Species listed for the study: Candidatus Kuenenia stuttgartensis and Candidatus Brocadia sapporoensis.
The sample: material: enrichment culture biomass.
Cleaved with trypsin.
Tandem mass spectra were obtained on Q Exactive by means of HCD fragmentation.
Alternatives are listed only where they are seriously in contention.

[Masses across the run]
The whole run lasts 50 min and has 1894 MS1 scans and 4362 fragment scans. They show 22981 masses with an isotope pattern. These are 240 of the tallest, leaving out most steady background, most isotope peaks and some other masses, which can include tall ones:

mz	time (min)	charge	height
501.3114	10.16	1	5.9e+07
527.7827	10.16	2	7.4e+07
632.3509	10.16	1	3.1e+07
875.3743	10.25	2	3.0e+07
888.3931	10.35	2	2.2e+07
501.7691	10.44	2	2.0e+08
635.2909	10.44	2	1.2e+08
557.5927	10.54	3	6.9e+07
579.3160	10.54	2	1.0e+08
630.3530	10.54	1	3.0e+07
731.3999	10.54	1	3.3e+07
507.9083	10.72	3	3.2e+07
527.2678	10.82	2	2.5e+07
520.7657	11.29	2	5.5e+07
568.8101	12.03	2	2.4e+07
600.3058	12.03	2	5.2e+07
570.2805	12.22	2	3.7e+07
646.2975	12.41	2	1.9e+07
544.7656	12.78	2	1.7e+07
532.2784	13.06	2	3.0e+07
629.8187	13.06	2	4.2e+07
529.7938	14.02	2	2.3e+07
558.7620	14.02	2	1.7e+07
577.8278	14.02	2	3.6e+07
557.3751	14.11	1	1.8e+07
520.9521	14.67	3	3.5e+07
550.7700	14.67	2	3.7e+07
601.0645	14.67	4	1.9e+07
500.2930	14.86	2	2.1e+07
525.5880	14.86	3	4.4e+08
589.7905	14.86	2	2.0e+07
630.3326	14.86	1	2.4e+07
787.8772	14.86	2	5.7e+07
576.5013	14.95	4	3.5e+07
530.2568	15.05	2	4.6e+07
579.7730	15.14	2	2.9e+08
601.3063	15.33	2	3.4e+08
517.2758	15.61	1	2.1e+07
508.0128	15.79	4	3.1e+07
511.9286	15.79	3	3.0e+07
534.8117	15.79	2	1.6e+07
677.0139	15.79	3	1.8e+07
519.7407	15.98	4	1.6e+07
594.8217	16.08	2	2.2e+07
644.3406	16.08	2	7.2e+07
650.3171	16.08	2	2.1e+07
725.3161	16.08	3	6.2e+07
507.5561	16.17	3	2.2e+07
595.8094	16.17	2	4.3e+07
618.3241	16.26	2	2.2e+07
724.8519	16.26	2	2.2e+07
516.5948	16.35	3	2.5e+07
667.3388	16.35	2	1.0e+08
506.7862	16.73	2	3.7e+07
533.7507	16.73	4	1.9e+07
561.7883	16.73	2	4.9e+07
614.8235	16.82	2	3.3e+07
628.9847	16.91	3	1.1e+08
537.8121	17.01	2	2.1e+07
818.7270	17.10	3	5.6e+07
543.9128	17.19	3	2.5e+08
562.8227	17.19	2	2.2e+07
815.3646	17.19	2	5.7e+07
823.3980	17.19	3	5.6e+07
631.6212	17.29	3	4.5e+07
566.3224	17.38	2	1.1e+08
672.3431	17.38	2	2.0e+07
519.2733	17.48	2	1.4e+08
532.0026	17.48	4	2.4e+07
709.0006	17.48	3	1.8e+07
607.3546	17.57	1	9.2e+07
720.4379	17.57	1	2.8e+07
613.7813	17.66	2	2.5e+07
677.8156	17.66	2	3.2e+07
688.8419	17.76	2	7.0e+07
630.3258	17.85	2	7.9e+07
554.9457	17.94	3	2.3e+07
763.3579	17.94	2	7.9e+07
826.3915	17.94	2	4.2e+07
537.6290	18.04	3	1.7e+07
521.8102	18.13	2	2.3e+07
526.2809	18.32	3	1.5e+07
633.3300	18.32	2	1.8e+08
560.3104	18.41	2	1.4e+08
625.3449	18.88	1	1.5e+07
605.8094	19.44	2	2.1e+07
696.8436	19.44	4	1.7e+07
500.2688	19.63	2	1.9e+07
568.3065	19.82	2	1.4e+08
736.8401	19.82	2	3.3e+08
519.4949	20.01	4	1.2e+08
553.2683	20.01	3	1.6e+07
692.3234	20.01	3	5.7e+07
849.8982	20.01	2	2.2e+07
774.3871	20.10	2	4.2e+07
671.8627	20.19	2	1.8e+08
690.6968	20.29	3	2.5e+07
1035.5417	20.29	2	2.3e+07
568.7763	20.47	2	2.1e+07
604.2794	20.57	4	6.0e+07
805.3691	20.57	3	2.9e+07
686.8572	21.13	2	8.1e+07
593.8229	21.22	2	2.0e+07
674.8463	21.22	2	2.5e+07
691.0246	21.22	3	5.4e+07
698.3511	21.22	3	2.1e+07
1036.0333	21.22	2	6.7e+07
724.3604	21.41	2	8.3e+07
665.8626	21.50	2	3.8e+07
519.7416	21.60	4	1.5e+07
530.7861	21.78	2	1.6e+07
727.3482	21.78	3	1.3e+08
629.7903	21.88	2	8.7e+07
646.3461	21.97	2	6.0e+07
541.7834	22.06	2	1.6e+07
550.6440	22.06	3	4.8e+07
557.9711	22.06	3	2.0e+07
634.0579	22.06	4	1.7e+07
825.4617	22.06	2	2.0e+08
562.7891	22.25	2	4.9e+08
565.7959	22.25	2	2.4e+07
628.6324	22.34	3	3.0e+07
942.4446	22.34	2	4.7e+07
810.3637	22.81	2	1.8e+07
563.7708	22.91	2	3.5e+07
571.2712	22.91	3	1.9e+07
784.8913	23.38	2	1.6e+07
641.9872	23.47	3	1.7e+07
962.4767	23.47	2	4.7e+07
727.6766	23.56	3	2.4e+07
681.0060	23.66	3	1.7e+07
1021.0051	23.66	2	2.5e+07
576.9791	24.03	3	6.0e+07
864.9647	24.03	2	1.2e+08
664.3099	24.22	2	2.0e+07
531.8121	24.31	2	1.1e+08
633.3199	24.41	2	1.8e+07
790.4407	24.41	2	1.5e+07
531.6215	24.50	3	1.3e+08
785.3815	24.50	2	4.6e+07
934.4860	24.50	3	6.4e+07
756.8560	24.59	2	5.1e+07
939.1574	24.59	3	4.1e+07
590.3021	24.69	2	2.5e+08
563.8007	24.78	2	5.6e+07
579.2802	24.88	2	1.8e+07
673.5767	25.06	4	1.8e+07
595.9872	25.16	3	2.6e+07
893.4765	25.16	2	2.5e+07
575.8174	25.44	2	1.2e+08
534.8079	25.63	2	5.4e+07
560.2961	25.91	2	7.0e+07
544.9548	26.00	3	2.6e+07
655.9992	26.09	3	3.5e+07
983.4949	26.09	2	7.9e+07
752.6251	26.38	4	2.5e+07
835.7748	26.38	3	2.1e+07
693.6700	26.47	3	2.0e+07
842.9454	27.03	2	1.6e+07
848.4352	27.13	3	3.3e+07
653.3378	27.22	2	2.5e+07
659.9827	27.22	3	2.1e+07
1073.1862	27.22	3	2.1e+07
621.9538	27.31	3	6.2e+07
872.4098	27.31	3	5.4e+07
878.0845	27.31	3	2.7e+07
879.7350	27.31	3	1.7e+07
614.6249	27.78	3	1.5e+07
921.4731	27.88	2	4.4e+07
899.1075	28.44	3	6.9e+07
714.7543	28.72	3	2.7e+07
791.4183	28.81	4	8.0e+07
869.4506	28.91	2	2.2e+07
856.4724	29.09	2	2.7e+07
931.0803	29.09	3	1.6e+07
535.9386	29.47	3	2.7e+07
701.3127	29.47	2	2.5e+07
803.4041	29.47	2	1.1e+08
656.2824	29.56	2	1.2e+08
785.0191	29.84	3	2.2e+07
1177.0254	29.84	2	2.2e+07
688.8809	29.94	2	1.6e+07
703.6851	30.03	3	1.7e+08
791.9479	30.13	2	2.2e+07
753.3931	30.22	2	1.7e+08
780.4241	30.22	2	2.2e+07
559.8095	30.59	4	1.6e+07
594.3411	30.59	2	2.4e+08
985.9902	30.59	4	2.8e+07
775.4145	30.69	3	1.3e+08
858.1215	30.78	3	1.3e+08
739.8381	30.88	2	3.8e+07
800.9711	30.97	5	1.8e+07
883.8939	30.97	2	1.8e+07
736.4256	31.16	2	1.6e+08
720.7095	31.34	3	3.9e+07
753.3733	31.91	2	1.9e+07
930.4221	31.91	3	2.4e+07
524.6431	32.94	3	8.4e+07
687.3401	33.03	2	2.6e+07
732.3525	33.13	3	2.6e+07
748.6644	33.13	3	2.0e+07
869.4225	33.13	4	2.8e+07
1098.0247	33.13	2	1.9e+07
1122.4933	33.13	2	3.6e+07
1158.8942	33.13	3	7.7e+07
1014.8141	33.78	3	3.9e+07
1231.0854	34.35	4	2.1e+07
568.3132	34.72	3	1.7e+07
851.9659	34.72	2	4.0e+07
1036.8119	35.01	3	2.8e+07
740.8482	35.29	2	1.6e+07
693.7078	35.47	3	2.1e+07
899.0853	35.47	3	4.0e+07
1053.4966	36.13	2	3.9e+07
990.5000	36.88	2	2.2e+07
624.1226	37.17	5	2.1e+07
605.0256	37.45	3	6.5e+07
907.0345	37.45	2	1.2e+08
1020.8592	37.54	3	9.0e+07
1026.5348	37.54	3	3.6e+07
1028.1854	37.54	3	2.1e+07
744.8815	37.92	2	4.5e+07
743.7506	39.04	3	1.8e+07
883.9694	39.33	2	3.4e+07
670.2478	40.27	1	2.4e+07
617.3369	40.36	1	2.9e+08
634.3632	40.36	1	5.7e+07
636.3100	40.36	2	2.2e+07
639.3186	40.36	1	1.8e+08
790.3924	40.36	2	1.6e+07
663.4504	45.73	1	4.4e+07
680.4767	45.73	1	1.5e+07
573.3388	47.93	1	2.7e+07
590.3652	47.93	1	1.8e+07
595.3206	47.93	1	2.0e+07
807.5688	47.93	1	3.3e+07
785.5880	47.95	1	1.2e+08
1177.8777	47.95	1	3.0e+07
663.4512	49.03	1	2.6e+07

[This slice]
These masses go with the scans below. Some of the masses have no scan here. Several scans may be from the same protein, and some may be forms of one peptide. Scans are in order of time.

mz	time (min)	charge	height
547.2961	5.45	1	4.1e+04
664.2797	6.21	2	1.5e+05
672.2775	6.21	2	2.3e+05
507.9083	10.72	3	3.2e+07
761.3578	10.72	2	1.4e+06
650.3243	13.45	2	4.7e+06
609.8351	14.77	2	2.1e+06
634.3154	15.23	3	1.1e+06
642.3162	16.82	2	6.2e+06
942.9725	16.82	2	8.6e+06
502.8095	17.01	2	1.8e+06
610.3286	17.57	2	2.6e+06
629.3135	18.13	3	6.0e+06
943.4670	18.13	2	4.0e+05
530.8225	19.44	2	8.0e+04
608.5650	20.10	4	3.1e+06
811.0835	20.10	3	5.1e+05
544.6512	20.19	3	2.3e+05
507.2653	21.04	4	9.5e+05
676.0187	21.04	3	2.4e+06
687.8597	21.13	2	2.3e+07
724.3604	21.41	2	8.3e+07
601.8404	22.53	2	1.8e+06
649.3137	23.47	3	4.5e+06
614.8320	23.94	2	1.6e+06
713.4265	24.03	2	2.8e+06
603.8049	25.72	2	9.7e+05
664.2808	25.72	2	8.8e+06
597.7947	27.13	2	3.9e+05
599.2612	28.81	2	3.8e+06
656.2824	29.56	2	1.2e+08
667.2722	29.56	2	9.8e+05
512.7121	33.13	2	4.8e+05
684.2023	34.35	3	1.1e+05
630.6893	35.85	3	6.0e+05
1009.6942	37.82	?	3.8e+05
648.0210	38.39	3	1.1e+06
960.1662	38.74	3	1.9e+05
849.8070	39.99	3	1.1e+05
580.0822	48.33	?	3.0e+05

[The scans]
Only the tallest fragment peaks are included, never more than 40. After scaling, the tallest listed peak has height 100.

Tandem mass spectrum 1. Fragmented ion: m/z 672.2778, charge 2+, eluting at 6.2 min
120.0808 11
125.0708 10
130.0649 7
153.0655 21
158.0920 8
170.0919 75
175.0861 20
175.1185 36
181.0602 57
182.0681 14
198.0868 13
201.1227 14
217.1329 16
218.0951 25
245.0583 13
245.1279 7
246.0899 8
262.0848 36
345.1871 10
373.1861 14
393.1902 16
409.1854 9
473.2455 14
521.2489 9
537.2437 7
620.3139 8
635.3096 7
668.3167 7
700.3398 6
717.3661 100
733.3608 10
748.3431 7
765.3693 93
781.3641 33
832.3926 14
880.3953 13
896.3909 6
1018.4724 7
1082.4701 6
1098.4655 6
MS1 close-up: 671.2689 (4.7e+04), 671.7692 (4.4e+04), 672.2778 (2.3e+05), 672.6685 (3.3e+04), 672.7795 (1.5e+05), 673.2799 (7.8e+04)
ID: NM(+15.99)W(+15.99)DPFQSMR (near certain, 98%)
Peaks accounted for:
y1: 175.12
y3: 393.19
y4: 521.25
y5: 668.32
y6: 765.37
y7: 880.40
y8: 1082.47
b2: 262.08
y1-NH3: 158.09
y6-NH3: 748.34
b2-CH4SO: 198.09
b2-NH3: 245.06
internal PFQ: 373.19
imm(F): 120.08

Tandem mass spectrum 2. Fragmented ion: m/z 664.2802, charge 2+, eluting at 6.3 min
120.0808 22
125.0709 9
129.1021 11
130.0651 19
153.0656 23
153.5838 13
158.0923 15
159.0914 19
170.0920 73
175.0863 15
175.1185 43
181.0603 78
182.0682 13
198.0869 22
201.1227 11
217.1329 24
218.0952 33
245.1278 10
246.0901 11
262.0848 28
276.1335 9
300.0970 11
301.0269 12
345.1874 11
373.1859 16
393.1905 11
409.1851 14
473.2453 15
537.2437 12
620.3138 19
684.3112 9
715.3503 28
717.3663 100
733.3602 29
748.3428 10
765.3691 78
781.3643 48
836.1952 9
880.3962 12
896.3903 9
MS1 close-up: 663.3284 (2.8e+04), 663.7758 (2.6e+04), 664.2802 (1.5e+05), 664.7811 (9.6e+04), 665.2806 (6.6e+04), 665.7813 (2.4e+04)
ID: NMWDPFQSM(+15.99)R (near certain, 98%)
Peaks accounted for:
y1: 175.12
y3: 409.19
y4: 537.24
y5: 684.31
y6: 781.36
y7: 896.39
b2: 246.09
y1-NH3: 158.09
y3-CH4SO: 345.19
y4-CH4SO: 473.25
y5-CH4SO: 620.31
y6-CH4SO: 717.37
a2: 218.10
internal PFQ: 373.19
imm(F): 120.08
imm(W): 159.09

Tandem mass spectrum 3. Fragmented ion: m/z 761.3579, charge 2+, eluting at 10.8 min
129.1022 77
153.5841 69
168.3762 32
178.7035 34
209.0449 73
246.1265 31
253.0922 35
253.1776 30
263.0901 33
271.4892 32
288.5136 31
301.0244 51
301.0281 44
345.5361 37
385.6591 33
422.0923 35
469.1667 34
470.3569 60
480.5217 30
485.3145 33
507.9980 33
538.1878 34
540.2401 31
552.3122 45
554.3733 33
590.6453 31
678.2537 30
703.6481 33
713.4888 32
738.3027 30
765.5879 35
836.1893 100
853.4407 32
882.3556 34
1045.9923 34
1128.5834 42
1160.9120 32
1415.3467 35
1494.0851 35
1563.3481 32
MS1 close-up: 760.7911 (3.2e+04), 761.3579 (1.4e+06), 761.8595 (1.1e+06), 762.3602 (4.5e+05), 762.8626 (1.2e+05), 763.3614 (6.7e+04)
ID: ESHDSISVDKNYK (very likely, 90%)
Peaks accounted for:
y4: 552.31
y7: 853.44
b4: 469.17
y1-H2O: 129.10
b5-H2O: 538.19
b7-H2O: 738.30

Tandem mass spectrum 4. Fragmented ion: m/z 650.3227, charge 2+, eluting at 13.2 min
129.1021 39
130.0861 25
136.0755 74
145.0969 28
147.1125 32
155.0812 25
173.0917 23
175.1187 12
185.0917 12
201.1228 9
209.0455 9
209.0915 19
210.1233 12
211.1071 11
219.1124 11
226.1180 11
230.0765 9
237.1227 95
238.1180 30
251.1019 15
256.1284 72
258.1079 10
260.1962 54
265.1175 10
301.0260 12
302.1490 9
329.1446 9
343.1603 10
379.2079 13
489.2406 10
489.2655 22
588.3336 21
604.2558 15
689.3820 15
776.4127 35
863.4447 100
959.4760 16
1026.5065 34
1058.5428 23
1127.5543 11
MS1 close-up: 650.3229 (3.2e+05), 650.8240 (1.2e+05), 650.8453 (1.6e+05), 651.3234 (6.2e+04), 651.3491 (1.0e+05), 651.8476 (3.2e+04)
ID: ATTYSSTVNDIK (near certain, 99%)
Peaks accounted for:
y1: 147.11
y2: 260.20
y4: 489.27
y5: 588.33
y6: 689.38
y7: 776.41
y8: 863.44
y9: 1026.51
y10: 1127.55
b2: 173.09
y1-H2O: 129.10
y1-NH3: 130.09
b2-H2O: 155.08
b3-H2O: 256.13
a2: 145.10
internal TV: 201.12
internal ND: 230.08
internal TY-CO: 237.12
internal YS: 251.10
internal TY: 265.12
internal VND: 329.14
internal NDI: 343.16
imm(Y): 136.08

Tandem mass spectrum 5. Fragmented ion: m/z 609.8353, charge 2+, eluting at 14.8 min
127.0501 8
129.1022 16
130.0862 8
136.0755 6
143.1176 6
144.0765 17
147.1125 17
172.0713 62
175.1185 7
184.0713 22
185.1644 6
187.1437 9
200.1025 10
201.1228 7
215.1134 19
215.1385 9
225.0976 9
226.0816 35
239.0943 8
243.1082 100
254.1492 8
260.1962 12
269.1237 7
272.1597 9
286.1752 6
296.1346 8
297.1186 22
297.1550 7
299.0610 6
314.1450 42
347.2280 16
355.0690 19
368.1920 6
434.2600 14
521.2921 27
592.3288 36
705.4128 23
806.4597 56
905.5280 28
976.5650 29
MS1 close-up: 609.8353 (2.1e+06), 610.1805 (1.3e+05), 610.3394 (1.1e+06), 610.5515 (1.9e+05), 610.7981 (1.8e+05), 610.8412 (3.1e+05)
ID: NGAAVTIASSSLK (near certain, 99%)
Peaks accounted for:
y1: 147.11
y2: 260.20
y3: 347.23
y4: 434.26
y5: 521.29
y6: 592.33
y7: 705.41
y8: 806.46
y9: 905.53
y10: 976.57
b2: 172.07
b3: 243.11
b4: 314.15
y1-H2O: 129.10
y1-NH3: 130.09
b3-H2O: 225.10
b3-NH3: 226.08
b4-H2O: 296.13
b4-NH3: 297.12
a2: 144.08
a3: 215.11
internal TI-CO: 187.14
internal GAA: 200.10
internal VT: 201.12
internal TI: 215.14
internal AVT-H2O: 254.15
internal AVT: 272.16
internal TIA: 286.18

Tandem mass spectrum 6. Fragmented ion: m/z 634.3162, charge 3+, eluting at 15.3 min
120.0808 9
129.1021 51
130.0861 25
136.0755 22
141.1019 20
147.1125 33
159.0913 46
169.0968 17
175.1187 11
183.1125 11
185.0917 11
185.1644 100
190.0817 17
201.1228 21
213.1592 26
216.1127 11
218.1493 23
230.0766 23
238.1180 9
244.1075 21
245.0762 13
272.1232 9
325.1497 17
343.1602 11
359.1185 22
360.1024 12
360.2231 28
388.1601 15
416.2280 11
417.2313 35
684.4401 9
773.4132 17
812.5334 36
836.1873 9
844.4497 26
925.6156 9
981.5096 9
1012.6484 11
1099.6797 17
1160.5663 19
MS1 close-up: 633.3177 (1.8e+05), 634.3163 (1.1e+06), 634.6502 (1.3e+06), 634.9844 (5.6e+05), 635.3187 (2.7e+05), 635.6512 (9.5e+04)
ID: no peptide assigned

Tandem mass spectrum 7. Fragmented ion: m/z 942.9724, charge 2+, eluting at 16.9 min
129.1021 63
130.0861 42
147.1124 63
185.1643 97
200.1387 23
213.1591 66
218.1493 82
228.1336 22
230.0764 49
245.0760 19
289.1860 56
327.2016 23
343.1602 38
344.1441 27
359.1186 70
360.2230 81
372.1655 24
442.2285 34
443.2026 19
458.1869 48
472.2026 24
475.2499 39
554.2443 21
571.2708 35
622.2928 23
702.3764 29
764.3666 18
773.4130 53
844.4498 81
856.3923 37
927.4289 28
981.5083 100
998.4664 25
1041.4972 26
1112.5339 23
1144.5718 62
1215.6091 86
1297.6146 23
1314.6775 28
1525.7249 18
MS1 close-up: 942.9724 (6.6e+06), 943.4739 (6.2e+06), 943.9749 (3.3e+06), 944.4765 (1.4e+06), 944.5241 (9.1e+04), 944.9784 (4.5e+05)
ID: VLNDEVAYHAANIDAAAK (near certain, 99%)
Peaks accounted for:
y1: 147.11
y2: 218.15
y3: 289.19
y4: 360.22
y5: 475.25
y7: 702.38
y8: 773.41
y9: 844.45
y10: 981.51
y11: 1144.57
y12: 1215.61
y13: 1314.68
b2: 213.16
b3: 327.20
b4: 442.23
b5: 571.27
b9: 1041.50
b10: 1112.53
b12: 1297.61
b14: 1525.72
y1-H2O: 129.10
y1-NH3: 130.09
y2-H2O: 200.14
b5-NH3: 554.24
a2: 185.16
internal LN: 228.13
internal ND: 230.08
internal DE: 245.08
internal LND: 343.16
internal DEV: 344.14
internal NDE: 359.12
internal AYH: 372.17
internal AYHA: 443.20
internal NDEV: 458.19
internal LNDE: 472.20

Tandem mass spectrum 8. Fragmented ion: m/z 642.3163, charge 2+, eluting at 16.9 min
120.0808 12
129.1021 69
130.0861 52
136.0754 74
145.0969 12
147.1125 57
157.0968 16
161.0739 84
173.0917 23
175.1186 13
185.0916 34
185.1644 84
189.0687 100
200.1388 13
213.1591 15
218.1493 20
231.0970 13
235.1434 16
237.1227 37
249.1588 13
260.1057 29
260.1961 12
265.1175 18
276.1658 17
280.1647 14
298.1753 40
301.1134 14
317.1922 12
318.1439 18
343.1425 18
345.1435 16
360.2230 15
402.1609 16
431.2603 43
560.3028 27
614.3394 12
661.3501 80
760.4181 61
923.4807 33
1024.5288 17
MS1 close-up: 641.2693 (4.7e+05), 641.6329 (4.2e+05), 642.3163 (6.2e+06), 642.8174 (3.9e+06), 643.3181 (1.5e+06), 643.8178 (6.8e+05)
ID: GMATYVTEGNLK (near certain, 99%)
Peaks accounted for:
y1: 147.11
y2: 260.20
y4: 431.26
y5: 560.30
y6: 661.35
y7: 760.42
y8: 923.48
y9: 1024.53
b2: 189.07
b3: 260.11
y1-H2O: 129.10
y1-NH3: 130.09
b4-H2O: 343.14
a2: 161.07
internal AT-CO: 145.10
internal AT: 173.09
internal TE: 231.10
internal TY-CO: 237.12
internal TY: 265.12
internal EGN: 301.11
internal TEGN: 402.16
imm(Y): 136.08

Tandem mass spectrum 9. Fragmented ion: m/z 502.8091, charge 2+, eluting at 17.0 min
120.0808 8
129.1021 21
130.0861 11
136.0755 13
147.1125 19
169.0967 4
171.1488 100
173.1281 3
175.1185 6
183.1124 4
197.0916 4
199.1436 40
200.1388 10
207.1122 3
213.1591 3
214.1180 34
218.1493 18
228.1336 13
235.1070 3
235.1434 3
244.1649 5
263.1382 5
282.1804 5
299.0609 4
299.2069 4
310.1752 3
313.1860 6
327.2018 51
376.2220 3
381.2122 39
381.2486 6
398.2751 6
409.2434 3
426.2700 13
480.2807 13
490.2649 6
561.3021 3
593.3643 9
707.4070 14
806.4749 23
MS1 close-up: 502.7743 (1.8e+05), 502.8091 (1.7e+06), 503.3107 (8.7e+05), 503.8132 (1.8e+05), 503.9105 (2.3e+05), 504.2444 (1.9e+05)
ID: VVVNLVYAK (near certain, 99%)
Peaks accounted for:
y1: 147.11
y2: 218.15
y3: 381.21
y4: 480.28
y5: 593.36
y6: 707.41
y7: 806.47
b2: 199.14
y1-H2O: 129.10
y1-NH3: 130.09
y2-H2O: 200.14
a2: 171.15
internal YA-CO: 207.11
internal LV: 213.16
internal VN: 214.12
internal NL: 228.13
internal YA: 235.11
internal VY-CO: 235.14
internal VY: 263.14
internal VVN: 313.19
internal VNL: 327.20
internal LVY: 376.22
internal VVNL: 426.27
internal NLVY: 490.26
imm(Y): 136.08

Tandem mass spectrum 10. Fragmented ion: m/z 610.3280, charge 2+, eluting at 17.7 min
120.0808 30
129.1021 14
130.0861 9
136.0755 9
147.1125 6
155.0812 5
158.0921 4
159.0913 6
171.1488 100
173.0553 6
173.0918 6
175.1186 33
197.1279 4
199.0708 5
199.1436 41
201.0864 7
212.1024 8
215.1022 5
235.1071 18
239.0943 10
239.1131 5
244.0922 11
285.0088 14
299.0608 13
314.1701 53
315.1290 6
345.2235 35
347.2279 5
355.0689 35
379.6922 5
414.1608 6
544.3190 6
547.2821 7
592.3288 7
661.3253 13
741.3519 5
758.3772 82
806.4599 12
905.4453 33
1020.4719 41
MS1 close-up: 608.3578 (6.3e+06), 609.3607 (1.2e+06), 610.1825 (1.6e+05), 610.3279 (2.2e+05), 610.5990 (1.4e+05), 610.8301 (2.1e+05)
Against scan 5, the neutral mass is about 0.99 Da heavier. Shared peaks include scan 5's y1, y3, y6 and y8. Shifted by that mass: scan 5's b2 to 173.06, b3 to 244.09, b4 to 315.13.
ID: N(+0.98)GAAVTIASSSLK (very likely, 85%)
Peaks accounted for:
y1: 147.11
y3: 347.23
y6: 592.33
y8: 806.46
b2: 173.06
b3: 244.09
b4: 315.13
y1-H2O: 129.10
y1-NH3: 130.09

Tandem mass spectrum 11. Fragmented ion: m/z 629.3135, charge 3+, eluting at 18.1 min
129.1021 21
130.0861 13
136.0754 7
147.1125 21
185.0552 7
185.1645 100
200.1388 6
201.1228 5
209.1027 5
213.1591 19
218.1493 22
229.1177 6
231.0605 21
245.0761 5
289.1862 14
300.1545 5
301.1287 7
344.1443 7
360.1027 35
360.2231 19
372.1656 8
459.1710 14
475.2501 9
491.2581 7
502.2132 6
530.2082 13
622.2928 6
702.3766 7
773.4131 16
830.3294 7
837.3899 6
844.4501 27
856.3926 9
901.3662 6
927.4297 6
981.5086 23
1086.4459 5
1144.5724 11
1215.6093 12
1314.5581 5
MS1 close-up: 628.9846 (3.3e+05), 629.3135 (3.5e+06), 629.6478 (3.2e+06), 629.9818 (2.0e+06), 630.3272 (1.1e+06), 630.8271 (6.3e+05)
Compared with scan 7, the neutral mass is about 0.99 Da heavier. Recurring here: that scan's y4, y5, y7, y8, y9, y10, y11 and y12.
ID: VLN(+0.98)DEVAYHAANIDAAAK (very likely, 95%)
Peaks accounted for:
y1: 147.11
y2: 218.15
y3: 289.19
y4: 360.22
y5: 475.25
y7: 702.38
y8: 773.41
y9: 844.45
y10: 981.51
y10++: 491.26
y11: 1144.57
y12: 1215.61
y16++: 837.39
b2: 213.16
y1-H2O: 129.10
y1-NH3: 130.09
y2-H2O: 200.14
y2-NH3: 201.12
a2: 185.16
internal HA: 209.10
internal LN(+0.98): 229.12
internal N(+0.98)D: 231.06
internal DE: 245.08
internal EVA: 300.15
internal YH: 301.13
internal LN(+0.98)D: 344.14
internal N(+0.98)DE: 360.10
internal AYH: 372.17
internal N(+0.98)DEV: 459.17
imm(Y): 136.08

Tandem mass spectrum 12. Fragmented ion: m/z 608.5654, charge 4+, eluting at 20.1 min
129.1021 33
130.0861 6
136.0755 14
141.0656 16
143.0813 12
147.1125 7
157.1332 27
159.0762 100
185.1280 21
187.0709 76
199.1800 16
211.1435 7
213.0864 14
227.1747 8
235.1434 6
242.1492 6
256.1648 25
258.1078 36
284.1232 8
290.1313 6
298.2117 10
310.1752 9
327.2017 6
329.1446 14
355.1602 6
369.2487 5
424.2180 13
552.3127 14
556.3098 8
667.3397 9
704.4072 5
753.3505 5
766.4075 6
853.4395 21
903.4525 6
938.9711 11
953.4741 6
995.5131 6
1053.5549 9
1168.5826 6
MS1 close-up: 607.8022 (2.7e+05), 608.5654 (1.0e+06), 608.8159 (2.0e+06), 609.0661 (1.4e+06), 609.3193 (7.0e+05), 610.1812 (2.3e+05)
ID: DAAAILAGVKESHDSISVDKNYK (near certain, 99%)
Peaks accounted for:
y1: 147.11
y2: 310.18
y3: 424.22
y4: 552.31
y5: 667.34
y6: 766.41
y7: 853.44
y9: 1053.55
y10: 1168.58
y16++: 903.45
y17++: 938.97
y18++: 995.51
b2: 187.07
b3: 258.11
b4: 329.14
y1-H2O: 129.10
y1-NH3: 130.09
a2: 159.08
internal AA: 143.08
internal AI-CO: 157.13
internal AI: 185.13
internal IL-CO: 199.18
internal IL: 227.17
internal LAG: 242.15
internal AAI: 256.16
internal AIL: 298.21
internal AAAI: 327.20
internal AAIL: 369.25
imm(Y): 136.08

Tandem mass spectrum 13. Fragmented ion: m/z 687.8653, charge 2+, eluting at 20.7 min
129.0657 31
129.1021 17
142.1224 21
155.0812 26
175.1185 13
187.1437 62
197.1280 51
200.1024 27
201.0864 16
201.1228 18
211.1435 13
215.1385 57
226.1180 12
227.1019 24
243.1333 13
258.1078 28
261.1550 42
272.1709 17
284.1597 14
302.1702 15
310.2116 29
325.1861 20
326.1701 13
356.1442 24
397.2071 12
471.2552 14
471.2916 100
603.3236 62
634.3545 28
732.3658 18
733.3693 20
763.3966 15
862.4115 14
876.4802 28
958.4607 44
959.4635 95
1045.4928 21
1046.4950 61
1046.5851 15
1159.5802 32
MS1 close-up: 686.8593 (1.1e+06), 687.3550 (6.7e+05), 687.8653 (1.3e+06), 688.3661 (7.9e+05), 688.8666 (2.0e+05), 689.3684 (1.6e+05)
ID: AGAEGIIEYPLNK (near certain, 99%)
Peaks accounted for:
y2: 261.16
y4: 471.29
y5: 634.35
y6: 763.40
y7: 876.48
y9: 1046.59
b2: 129.07
b3: 200.10
y1-H2O: 129.10
internal GAE: 258.11
internal PLN: 325.19
Further peaks fit a co-eluting peptide: ITISPEEPFSPR, 2+, precursor 686.86. Ions: y1 175.12, b2 215.14, y2 272.17, y5 603.32, y6 732.37, y8 958.46, y9 1045.49

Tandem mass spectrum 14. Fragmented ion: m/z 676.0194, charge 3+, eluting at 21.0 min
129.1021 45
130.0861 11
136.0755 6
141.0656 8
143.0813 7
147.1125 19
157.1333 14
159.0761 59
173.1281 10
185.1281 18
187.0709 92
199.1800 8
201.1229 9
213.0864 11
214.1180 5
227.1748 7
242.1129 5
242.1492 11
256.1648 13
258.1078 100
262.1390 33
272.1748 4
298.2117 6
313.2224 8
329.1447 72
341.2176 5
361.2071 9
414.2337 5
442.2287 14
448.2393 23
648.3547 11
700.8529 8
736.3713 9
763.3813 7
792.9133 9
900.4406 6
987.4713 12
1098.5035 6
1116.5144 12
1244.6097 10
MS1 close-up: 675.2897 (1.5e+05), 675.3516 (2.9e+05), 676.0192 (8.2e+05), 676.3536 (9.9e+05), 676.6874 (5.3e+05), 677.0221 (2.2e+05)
Compared with scan 12, this peptide measures about 405.20 Da lighter. The peaks in common include scan 12's b2, b3, b4 and y1. Shifted by that mass: scan 12's y5 to 262.14 (y2 here), y6 to 361.21 (y3 here), y7 to 448.24 (y4 here), y9 to 648.35 (y6 here), y10 to 763.38 (y7 here).
ID: DAAAILAGVKESHDSISVDK (near certain, 99%)
Peaks accounted for:
y1: 147.11
y2: 262.14
y3: 361.21
y4: 448.24
y6: 648.35
y7: 763.38
y8: 900.44
y9: 987.47
y10: 1116.51
y11: 1244.61
y13++: 700.85
y14++: 736.37
y15++: 792.91
b2: 187.07
b3: 258.11
b4: 329.14
b5: 442.23
y1-H2O: 129.10
y1-NH3: 130.09
y10-H2O: 1098.50
a2: 159.08
a5: 414.23
internal AA: 143.08
internal AI-CO: 157.13
internal SI-CO: 173.13
internal AI: 185.13
internal IL-CO: 199.18
internal SI: 201.12
internal AAA: 214.12
internal IL: 227.17
internal LAG: 242.15
internal AAI: 256.16
internal AIL: 298.21
internal LAGV: 341.22

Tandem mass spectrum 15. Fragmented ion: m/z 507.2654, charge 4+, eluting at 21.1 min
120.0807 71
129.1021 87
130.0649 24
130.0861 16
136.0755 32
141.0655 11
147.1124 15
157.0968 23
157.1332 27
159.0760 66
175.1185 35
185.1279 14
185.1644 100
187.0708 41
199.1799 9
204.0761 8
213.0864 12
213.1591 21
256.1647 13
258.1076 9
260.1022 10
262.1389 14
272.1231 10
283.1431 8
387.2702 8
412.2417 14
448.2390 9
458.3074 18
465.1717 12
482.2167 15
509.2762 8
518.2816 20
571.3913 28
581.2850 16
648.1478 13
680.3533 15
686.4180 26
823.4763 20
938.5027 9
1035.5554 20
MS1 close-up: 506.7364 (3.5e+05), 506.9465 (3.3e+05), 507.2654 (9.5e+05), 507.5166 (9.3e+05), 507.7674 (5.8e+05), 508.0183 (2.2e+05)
Same neutral mass as scan 14, in a different charge state and at about the same time. The peaks in common include scan 14's b2, b3, y1, y2 and y4.
ID: DAAAILAGVKESHDSISVDK (very likely, 90%)
Peaks accounted for:
y1: 147.11
y2: 262.14
y4: 448.24
b2: 187.07
b3: 258.11
y1-H2O: 129.10
y1-NH3: 130.09
a2: 159.08

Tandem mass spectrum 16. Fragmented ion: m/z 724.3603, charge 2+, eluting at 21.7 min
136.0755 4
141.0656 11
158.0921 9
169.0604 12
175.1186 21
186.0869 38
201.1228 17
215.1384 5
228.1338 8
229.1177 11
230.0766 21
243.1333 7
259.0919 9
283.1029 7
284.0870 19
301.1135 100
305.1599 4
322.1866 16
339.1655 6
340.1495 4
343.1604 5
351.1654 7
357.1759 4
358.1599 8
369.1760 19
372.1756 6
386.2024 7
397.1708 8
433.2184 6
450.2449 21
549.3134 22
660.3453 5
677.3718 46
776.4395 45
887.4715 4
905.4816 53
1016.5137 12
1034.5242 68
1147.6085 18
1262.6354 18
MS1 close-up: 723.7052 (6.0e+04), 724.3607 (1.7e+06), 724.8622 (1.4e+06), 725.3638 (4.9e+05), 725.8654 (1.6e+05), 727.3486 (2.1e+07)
ID: ANDLEEVQVQFR (near certain, 99%)
Peaks accounted for:
y1: 175.12
y2: 322.19
y3: 450.24
y4: 549.31
y5: 677.37
y6: 776.44
y7: 905.48
y8: 1034.52
y9: 1147.61
y10: 1262.64
b2: 186.09
b3: 301.11
y2-NH3: 305.16
y3-NH3: 433.22
y5-NH3: 660.35
y7-H2O: 887.47
y8-H2O: 1016.51
b2-NH3: 169.06
b3-H2O: 283.10
b3-NH3: 284.09
b4-NH3: 397.17
a2: 158.09
internal DL-CO: 201.12
internal LE-CO: 215.14
internal VQ: 228.13
internal DL: 229.12
internal ND: 230.08
internal LE: 243.13
internal EE: 259.09
internal EVQ-H2O: 339.17
internal DLE-H2O: 340.15
internal NDL: 343.16
internal EVQ: 357.18
internal DLE: 358.16
internal LEE: 372.18

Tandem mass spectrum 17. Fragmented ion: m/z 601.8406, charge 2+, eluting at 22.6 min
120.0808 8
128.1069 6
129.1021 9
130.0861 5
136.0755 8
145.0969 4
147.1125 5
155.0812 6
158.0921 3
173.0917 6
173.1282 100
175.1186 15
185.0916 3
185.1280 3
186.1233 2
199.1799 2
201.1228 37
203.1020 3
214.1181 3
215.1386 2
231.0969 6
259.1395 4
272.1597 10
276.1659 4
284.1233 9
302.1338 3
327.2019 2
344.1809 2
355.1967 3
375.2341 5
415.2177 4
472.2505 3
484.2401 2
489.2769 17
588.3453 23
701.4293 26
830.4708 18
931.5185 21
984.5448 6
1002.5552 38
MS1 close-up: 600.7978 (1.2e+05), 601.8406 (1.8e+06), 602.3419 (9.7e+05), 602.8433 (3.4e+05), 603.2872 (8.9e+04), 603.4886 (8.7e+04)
ID: SIATELVNVTR (near certain, 99%)
Peaks accounted for:
y1: 175.12
y2: 276.17
y3: 375.23
y4: 489.28
y5: 588.35
y6: 701.43
y7: 830.47
y8: 931.52
y9: 1002.56
b2: 201.12
b3: 272.16
y1-NH3: 158.09
y2-NH3: 259.14
y4-NH3: 472.25
y9-H2O: 984.54
b4-H2O: 355.20
b5-H2O: 484.24
a2: 173.13
internal AT-CO: 145.10
internal AT-H2O: 155.08
internal AT: 173.09
internal IA: 185.13
internal VN-CO: 186.12
internal TE-CO: 203.10
internal VN: 214.12
internal TE: 231.10
internal ATE-H2O: 284.12
internal ATE: 302.13
internal LVN: 327.20
internal TEL: 344.18
internal IATE: 415.22

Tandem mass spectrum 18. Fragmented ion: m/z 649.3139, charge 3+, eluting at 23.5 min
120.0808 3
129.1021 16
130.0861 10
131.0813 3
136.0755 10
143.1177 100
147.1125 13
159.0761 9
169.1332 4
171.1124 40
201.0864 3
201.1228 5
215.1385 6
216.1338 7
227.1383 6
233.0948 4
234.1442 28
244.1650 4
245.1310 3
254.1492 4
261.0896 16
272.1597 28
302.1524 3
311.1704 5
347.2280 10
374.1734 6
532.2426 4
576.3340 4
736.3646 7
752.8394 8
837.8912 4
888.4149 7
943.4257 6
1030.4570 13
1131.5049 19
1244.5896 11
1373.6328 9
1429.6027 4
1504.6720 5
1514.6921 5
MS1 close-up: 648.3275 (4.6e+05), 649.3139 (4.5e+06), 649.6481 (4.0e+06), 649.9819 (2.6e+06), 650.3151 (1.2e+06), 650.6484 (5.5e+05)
ID: unassigned

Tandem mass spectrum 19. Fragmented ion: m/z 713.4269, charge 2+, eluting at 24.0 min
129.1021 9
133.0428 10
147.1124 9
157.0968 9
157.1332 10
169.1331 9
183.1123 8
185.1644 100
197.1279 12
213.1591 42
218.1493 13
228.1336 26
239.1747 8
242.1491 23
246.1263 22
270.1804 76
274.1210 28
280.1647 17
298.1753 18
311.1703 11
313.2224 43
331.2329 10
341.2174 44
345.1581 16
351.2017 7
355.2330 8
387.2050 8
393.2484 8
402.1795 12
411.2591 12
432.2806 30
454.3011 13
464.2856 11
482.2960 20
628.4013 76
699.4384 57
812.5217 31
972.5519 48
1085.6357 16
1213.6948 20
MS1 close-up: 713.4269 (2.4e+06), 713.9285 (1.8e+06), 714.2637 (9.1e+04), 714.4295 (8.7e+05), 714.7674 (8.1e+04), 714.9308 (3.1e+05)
ID: IVGAIC(+57.02)IAPVTLAK (near certain, 99%)
Peaks accounted for:
y1: 147.11
y2: 218.15
y3: 331.23
y4: 432.28
y6: 628.40
y7: 699.44
y8: 812.52
y9: 972.55
y10: 1085.64
y12: 1213.69
b2: 213.16
b3: 270.18
b4: 341.22
b5: 454.30
y1-H2O: 129.10
y3-H2O: 313.22
a2: 185.16
internal VG: 157.10
internal PV-CO: 169.13
internal PV: 197.13
internal VGA: 228.13
internal GAI: 242.15
internal IC(+57.02)-CO: 246.13
internal IC(+57.02): 274.12
internal PVT-H2O: 280.16
internal PVT: 298.18
internal AIC(+57.02): 345.16
internal IC(+57.02)I: 387.21
internal GAIC(+57.02): 402.18
internal PVTL: 411.26
internal PVTLA: 482.30
imm(C(cam)): 133.04

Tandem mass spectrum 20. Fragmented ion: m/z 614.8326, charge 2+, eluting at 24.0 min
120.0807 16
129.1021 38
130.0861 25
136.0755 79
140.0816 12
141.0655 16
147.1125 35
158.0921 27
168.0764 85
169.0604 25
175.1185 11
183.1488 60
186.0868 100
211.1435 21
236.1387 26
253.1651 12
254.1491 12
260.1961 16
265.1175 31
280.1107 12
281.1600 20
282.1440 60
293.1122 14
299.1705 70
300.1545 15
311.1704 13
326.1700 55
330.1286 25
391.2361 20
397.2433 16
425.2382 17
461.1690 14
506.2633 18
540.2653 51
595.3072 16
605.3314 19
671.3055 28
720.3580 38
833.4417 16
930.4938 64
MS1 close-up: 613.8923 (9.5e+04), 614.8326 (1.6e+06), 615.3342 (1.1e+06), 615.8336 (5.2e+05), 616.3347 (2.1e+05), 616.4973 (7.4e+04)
ID: QGIPIDVDMIK (near certain, 99%)
Peaks accounted for:
y1: 147.11
y2: 260.20
y3: 391.24
y4: 506.26
y5: 605.33
y6: 720.36
y7: 833.44
y8: 930.49
b2: 186.09
b3: 299.17
y1-H2O: 129.10
y1-NH3: 130.09
b2-H2O: 168.08
b2-NH3: 169.06
b3-H2O: 281.16
b3-NH3: 282.14
a2: 158.09
internal IP-CO: 183.15
internal IP: 211.14
internal PID: 326.17
internal DVD: 330.13
internal PIDV: 425.24
internal DVDM: 461.17
internal PIDVD: 540.27
internal PIDVDM: 671.31

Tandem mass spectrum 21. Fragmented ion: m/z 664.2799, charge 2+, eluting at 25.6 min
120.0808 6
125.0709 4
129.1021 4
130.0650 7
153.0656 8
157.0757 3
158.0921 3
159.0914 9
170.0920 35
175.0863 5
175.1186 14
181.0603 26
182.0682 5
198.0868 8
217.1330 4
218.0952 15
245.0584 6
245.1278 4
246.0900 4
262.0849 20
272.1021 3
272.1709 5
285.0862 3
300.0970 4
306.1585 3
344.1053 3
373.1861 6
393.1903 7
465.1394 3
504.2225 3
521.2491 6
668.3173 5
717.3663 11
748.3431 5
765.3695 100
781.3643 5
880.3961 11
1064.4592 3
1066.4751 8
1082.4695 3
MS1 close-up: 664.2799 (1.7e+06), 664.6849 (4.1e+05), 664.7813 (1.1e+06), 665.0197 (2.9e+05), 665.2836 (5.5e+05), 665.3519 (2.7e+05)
Compared with scan 1, this peptide measures about 16.00 Da lighter. Recurring here: scan 1's b2, y1, y3, y4, y5, y6 and y7. Moved by the same mass: that scan's y8 to 1066.48.
ID: NM(+15.99)WDPFQSMR (near certain, 99%)
Peaks accounted for:
y1: 175.12
y2: 306.16
y3: 393.19
y4: 521.25
y5: 668.32
y6: 765.37
y7: 880.40
y8: 1066.48
b2: 262.08
y1-NH3: 158.09
y4-NH3: 504.22
y6-NH3: 748.34
b2-CH4SO: 198.09
b2-NH3: 245.06
internal PF-CO: 217.13
internal PF: 245.13
internal PFQ: 373.19
imm(F): 120.08
imm(W): 159.09

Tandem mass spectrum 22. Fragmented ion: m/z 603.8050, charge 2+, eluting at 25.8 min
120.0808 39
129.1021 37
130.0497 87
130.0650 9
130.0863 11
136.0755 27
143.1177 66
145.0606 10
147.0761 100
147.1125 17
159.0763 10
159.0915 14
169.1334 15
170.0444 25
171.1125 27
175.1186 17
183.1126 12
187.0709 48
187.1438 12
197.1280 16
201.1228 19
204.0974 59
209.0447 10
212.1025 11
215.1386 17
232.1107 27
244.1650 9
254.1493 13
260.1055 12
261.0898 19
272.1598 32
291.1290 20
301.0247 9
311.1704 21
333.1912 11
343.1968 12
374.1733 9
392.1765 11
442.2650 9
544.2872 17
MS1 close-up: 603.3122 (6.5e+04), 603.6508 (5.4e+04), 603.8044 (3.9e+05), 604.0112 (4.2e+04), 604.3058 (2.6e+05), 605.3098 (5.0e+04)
ID: AVTGLMELTSGQ (near certain, 99%)
Peaks accounted for:
y1: 147.08
y2: 204.10
y3: 291.13
y4: 392.18
b2: 171.11
b3: 272.16
b5: 442.27
y1-NH3: 130.05
y2-NH3: 187.07
b3-H2O: 254.15
b4-H2O: 311.17
a2: 143.12
a3: 244.17
internal SG: 145.06
internal TG: 159.08
internal VT-H2O: 183.11
internal LT-CO: 187.14
internal LT-H2O: 197.13
internal VT: 201.12
internal LT: 215.14
internal ME: 261.09
internal LME: 374.17

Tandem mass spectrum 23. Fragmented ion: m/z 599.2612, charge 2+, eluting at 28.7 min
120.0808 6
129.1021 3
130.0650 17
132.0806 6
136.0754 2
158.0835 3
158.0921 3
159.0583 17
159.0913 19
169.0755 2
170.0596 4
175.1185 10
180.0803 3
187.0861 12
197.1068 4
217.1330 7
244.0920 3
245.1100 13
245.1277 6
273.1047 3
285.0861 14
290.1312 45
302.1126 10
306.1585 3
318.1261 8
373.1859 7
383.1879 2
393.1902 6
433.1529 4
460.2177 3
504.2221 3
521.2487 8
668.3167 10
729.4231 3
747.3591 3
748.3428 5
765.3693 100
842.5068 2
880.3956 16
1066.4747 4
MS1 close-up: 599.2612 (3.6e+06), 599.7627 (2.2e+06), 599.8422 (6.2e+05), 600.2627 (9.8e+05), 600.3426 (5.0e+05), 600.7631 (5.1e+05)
Against scan 21, this peptide measures about 130.04 Da lighter. Recurring here: scan 21's y1, y2, y3, y4, y5, y6, y7 and y8.
ID: MWDPFQSMR (near certain, 99%)
Peaks accounted for:
y1: 175.12
y2: 306.16
y3: 393.19
y4: 521.25
y5: 668.32
y6: 765.37
y6++: 383.19
y7: 880.40
y8: 1066.47
b2: 318.13
b3: 433.15
y1-NH3: 158.09
y4-NH3: 504.22
y6-H2O: 747.36
y6-NH3: 748.34
a2: 290.13
internal PF-CO: 217.13
internal PF: 245.13
internal WD: 302.11
internal PFQ: 373.19
internal PFQS: 460.22
imm(F): 120.08
imm(W): 159.09

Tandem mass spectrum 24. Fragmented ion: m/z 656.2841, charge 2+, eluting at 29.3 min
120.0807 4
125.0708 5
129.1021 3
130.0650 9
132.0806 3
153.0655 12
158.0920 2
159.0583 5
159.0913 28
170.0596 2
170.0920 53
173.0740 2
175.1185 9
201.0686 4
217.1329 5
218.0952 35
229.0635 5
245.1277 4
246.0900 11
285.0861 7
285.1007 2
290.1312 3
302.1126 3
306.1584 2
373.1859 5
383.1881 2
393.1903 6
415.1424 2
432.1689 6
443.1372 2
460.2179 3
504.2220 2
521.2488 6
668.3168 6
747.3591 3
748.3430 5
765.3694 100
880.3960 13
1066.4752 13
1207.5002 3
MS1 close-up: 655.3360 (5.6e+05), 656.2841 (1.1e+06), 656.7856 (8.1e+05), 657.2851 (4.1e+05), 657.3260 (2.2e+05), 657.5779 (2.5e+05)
Compared with scan 21, the neutral mass is about 15.99 Da lighter. The peaks in common include that scan's y1, y2, y3, y4, y5, y6, y7 and y8. Shifted by that mass: that scan's b2 to 246.09.
ID: NMWDPFQSMR (near certain, 99%)
Peaks accounted for:
y1: 175.12
y2: 306.16
y3: 393.19
y4: 521.25
y5: 668.32
y6: 765.37
y6++: 383.19
y7: 880.40
y8: 1066.48
b2: 246.09
b3: 432.17
y1-NH3: 158.09
y4-NH3: 504.22
y6-H2O: 747.36
y6-NH3: 748.34
b2-NH3: 229.06
b3-NH3: 415.14
a2: 218.10
internal PF-CO: 217.13
internal PF: 245.13
internal WD: 302.11
internal PFQ: 373.19
internal PFQS: 460.22
imm(F): 120.08
imm(W): 159.09

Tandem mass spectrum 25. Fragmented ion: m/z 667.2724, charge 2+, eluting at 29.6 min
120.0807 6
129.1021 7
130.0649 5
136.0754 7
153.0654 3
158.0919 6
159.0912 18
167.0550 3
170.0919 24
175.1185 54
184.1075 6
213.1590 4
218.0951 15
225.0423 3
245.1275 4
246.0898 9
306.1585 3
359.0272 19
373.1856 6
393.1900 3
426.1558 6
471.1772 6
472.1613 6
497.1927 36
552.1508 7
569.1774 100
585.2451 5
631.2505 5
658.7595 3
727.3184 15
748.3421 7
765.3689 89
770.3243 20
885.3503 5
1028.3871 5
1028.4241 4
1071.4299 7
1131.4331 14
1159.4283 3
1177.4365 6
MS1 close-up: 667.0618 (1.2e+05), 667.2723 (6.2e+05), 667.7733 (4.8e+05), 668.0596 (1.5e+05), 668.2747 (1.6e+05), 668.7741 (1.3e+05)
Compared with scan 24, the neutral mass is about 21.98 Da heavier. The peaks in common include scan 24's b2, y1, y2, y3 and y6.
ID: NMWDPFQSMR + a sodium ion in place of a proton (+21.982 Da) (site open) (very likely, 90%)
Peaks accounted for:
y1: 175.12
y2: 306.16
y3: 393.19
y6: 765.37
b2: 246.09
b4: 569.18
b8: 1028.39
b9: 1159.43
y1-NH3: 158.09
y6-NH3: 748.34
y7-NH3: 885.35
y8-NH3: 1071.43
b4-NH3: 552.15
a2: 218.10
a9: 1131.43
precursor-NH3++: 658.76
internal PF: 245.13
internal PFQ: 373.19
imm(F): 120.08
imm(W): 159.09

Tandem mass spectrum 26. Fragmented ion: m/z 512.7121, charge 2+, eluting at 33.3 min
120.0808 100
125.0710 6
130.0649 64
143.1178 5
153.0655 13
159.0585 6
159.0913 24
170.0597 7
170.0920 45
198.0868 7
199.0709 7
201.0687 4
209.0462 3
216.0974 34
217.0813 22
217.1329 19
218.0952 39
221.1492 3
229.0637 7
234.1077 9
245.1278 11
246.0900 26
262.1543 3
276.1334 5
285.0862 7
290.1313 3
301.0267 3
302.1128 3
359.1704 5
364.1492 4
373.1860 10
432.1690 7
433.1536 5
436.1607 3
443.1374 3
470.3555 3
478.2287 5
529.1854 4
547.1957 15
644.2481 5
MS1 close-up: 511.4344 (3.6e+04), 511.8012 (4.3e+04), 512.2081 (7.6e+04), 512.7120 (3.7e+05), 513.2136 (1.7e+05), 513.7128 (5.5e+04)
Relative to scan 24, this peptide measures about 287.14 Da lighter. The peaks in common include that scan's b2 and b3. Moved by the same mass: scan 24's y4 to 234.11 (y2 here), y6 to 478.23 (y4 here).
ID: NMWDPFQS (near certain, 98%)
Peaks accounted for:
y2: 234.11
y4: 478.23
b2: 246.09
b3: 432.17
b4: 547.20
b5: 644.25
y2-H2O: 216.10
y2-NH3: 217.08
y3-NH3: 364.15
b2-NH3: 229.06
b4-H2O: 529.19
a2: 218.10
internal PF-CO: 217.13
internal PF: 245.13
internal FQ: 276.13
internal WD: 302.11
internal PFQ: 373.19
internal MWD: 433.15
imm(F): 120.08
imm(W): 159.09

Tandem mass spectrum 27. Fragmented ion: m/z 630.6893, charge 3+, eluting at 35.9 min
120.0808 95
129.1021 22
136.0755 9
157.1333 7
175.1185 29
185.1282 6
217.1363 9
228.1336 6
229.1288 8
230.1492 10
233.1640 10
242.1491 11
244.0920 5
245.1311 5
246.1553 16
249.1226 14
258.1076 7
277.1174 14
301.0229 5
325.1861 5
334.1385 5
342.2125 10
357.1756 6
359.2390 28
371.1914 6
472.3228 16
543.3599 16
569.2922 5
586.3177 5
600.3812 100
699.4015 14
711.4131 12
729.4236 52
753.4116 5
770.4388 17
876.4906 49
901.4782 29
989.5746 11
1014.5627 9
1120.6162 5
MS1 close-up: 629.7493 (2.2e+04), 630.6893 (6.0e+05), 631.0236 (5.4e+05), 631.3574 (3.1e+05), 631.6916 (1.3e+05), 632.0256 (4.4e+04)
ID: TKIENLAMLFEGAIIAR (very likely, 95%)
Peaks accounted for:
y1: 175.12
y2: 246.16
y3: 359.24
y4: 472.32
y5: 543.36
y6: 600.38
y7: 729.42
y8: 876.49
y9: 989.57
y10: 1120.62
b2: 230.15
b5: 586.32
b6: 699.40
b7: 770.44
b8: 901.48
b9: 1014.56
y2-NH3: 229.13
y3-NH3: 342.21
y7-H2O: 711.41
b5-NH3: 569.29
b7-NH3: 753.41
internal LA-CO: 157.13
internal LA: 185.13
internal ML-CO: 217.14
internal NL: 228.13
internal GAI: 242.15
internal EN: 244.09
internal ML: 245.13
internal FE-CO: 249.12
internal EGA: 258.11
internal FE: 277.12
internal FEG: 334.14
internal IEN: 357.18
internal EGAI: 371.19
imm(F): 120.08

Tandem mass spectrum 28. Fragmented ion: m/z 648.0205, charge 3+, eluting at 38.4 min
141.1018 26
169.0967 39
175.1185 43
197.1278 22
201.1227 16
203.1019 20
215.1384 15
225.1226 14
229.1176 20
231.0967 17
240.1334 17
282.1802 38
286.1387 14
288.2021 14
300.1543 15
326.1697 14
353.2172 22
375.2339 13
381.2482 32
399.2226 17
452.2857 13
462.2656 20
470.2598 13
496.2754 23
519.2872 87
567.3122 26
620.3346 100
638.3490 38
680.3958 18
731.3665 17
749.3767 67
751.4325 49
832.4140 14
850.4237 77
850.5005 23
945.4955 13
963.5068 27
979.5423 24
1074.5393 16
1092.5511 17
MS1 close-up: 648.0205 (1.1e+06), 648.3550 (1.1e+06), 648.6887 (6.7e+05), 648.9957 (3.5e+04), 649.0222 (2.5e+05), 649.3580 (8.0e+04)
ID: APALVDAIVELTETGSSLR (near certain, 99%)
Peaks accounted for:
y1: 175.12
y2: 288.20
y3: 375.23
y4: 462.27
y5: 519.29
y6: 620.33
y7: 749.38
y8: 850.42
y9: 963.51
y10: 1092.55
b2: 169.10
b3: 240.13
b4: 353.22
b5: 452.29
b6: 567.31
b7: 638.35
b8: 751.43
b9: 850.50
b10: 979.54
y7-H2O: 731.37
y8-H2O: 832.41
y9-H2O: 945.50
y10-H2O: 1074.54
a2: 141.10
internal LT-H2O: 197.13
internal SL: 201.12
internal TE-CO: 203.10
internal LT: 215.14
internal VE: 229.12
internal TE: 231.10
internal PAL: 282.18
internal VDA: 286.14
internal DAI: 300.15
internal PALV: 381.25
internal ALVD: 399.22
internal PALVD: 496.28

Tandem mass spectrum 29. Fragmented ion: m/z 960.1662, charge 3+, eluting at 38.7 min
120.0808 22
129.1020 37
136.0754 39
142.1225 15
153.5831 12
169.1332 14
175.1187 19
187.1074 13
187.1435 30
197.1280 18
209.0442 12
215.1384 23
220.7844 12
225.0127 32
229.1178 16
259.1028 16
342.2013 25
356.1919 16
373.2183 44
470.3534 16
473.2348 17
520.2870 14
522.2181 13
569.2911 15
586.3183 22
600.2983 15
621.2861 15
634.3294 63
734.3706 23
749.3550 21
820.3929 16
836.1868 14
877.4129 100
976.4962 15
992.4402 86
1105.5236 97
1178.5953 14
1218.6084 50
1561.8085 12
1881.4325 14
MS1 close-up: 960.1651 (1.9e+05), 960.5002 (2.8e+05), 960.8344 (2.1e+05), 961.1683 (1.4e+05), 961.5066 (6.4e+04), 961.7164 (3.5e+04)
ID: LTSGNILDIIKDYDVILDGADNFPTR (near certain, 99%)
Peaks accounted for:
y1: 175.12
y3: 373.22
y4: 520.29
y5: 634.33
y6: 749.36
y7: 820.39
y8: 877.41
y9: 992.44
y10: 1105.52
y11: 1218.61
y17++: 976.50
b2: 215.14
b5: 473.23
b6: 586.32
b14: 1561.81
y3-NH3: 356.19
b2-H2O: 197.13
b6-NH3: 569.29
a2: 187.14
internal LD: 229.12
internal SGN: 259.10
internal ILD: 342.20
internal KDYD: 522.22
imm(F): 120.08
imm(Y): 136.08

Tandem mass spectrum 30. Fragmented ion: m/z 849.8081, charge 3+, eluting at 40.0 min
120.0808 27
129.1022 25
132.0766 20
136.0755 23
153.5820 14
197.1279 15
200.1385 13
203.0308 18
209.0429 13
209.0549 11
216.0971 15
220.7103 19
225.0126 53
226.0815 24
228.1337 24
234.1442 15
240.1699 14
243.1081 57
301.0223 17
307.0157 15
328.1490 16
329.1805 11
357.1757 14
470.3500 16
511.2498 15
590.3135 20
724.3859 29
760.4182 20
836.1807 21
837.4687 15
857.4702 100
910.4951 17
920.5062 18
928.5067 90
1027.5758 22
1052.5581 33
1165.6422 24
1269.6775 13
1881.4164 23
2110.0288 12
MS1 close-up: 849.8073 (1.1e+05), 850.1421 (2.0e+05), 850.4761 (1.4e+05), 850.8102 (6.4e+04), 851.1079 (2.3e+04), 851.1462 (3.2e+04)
ID: VPSPTEILTNLINQVAPGINELSK (near certain, 99%)
Peaks accounted for:
y2: 234.14
y5: 590.31
y7: 760.42
y8: 857.47
y9: 928.51
y10: 1027.58
y12: 1269.68
b2: 197.13
b7: 724.39
b8: 837.47
b10: 1052.56
b11: 1165.64
y1-H2O: 129.10
y9-H2O: 910.50
b9-H2O: 920.51
internal NL-CO: 200.14
internal TN: 216.10
internal NL: 228.13
internal NQ: 243.11
internal PTE: 328.15
internal LTN: 329.18
internal INE: 357.18
internal PGINE: 511.25

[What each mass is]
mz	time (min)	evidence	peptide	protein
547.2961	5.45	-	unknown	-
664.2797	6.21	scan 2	NMWDPFQSM(+15.99)R	naxL
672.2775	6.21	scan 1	NM(+15.99)W(+15.99)DPFQSMR	naxL
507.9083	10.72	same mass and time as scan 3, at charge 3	ESHDSISVDKNYK	naxL
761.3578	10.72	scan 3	ESHDSISVDKNYK	naxL
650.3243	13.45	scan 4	ATTYSSTVNDIK	DJ-1/PfpI domain-containing protein (A0A2C9CHA8)
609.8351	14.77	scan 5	NGAAVTIASSSLK	DJ-1/PfpI domain-containing protein (A0A2C9CHA8)
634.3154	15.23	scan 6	unknown	-
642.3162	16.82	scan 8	GMATYVTEGNLK	RplI
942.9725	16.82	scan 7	VLNDEVAYHAANIDAAAK	naxL
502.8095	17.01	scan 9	VVVNLVYAK	hisG
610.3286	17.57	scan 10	N(+0.98)GAAVTIASSSLK	DJ-1/PfpI domain-containing protein (A0A2C9CHA8)
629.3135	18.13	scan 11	VLN(+0.98)DEVAYHAANIDAAAK	naxL
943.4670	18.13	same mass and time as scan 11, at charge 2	VLN(+0.98)DEVAYHAANIDAAAK	naxL
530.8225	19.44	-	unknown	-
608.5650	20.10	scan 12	DAAAILAGVKESHDSISVDKNYK	naxL
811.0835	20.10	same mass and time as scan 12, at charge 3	DAAAILAGVKESHDSISVDKNYK	naxL
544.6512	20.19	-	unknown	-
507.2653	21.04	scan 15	DAAAILAGVKESHDSISVDK	naxL
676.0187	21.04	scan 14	DAAAILAGVKESHDSISVDK	naxL
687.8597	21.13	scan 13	AGAEGIIEYPLNK	hisG
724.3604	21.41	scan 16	ANDLEEVQVQFR	naxL
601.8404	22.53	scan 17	SIATELVNVTR	hisG
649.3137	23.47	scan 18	unknown	-
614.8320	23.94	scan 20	QGIPIDVDMIK	RplI
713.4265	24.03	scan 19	IVGAIC(+57.02)IAPVTLAK	DJ-1/PfpI domain-containing protein (A0A2C9CHA8)
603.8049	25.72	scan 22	AVTGLMELTSGQ	naxL
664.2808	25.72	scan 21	NM(+15.99)WDPFQSMR	naxL
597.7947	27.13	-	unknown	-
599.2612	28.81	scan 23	MWDPFQSMR	naxL
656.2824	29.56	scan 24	NMWDPFQSMR	naxL
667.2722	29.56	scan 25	NMWDPFQSMR with a sodium ion in place of a proton (+21.982 Da) (unlocalised)	naxL
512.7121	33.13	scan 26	NMWDPFQS	naxL
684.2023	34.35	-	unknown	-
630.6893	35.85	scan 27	TKIENLAMLFEGAIIAR	hisG
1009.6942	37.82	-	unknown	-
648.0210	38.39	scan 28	APALVDAIVELTETGSSLR	hisG
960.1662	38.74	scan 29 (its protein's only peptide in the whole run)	LTSGNILDIIKDYDVILDGADNFPTR	moeB (rests on one peptide)
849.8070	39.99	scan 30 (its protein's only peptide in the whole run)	VPSPTEILTNLINQVAPGINELSK	Nucleotide excision repair protein, with UvrB/UvrC motif (Q1Q1F0) (rests on one peptide)
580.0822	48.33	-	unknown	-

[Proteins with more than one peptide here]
- Scans 1, 2, 3, 7, 11, 12, 14, 15, 16, 21, 22, 23, 24, 25 and 26: 9 peptides of Small soluble cyt c (naxL, Q1Q7P4, Kuenenia stuttgartiensis). These scans cover residues 34-55 and 62-114 of its 135 residues.
- Scans 4, 5, 10 and 19: 3 peptides of DJ-1/PfpI domain-containing protein (KsCSTR_43540, A0A2C9CHA8, Kuenenia stuttgartiensis). These scans cover residues 64-76, 133-146 and 155-166 of its 205 residues.
- Scans 8 and 20: 2 peptides of Large ribosomal subunit protein bL9 (RplI, Q1Q7I4, Kuenenia stuttgartiensis). These scans cover residues 34-45 and 105-115 of its 152 residues.
- Scans 9, 13, 17, 27 and 28: 5 peptides of ATP phosphoribosyltransferase (hisG, Q1Q1F2, Kuenenia stuttgartiensis). These scans cover residues 82-90, 118-128, 151-169, 200-216 and 275-287 of its 290 residues.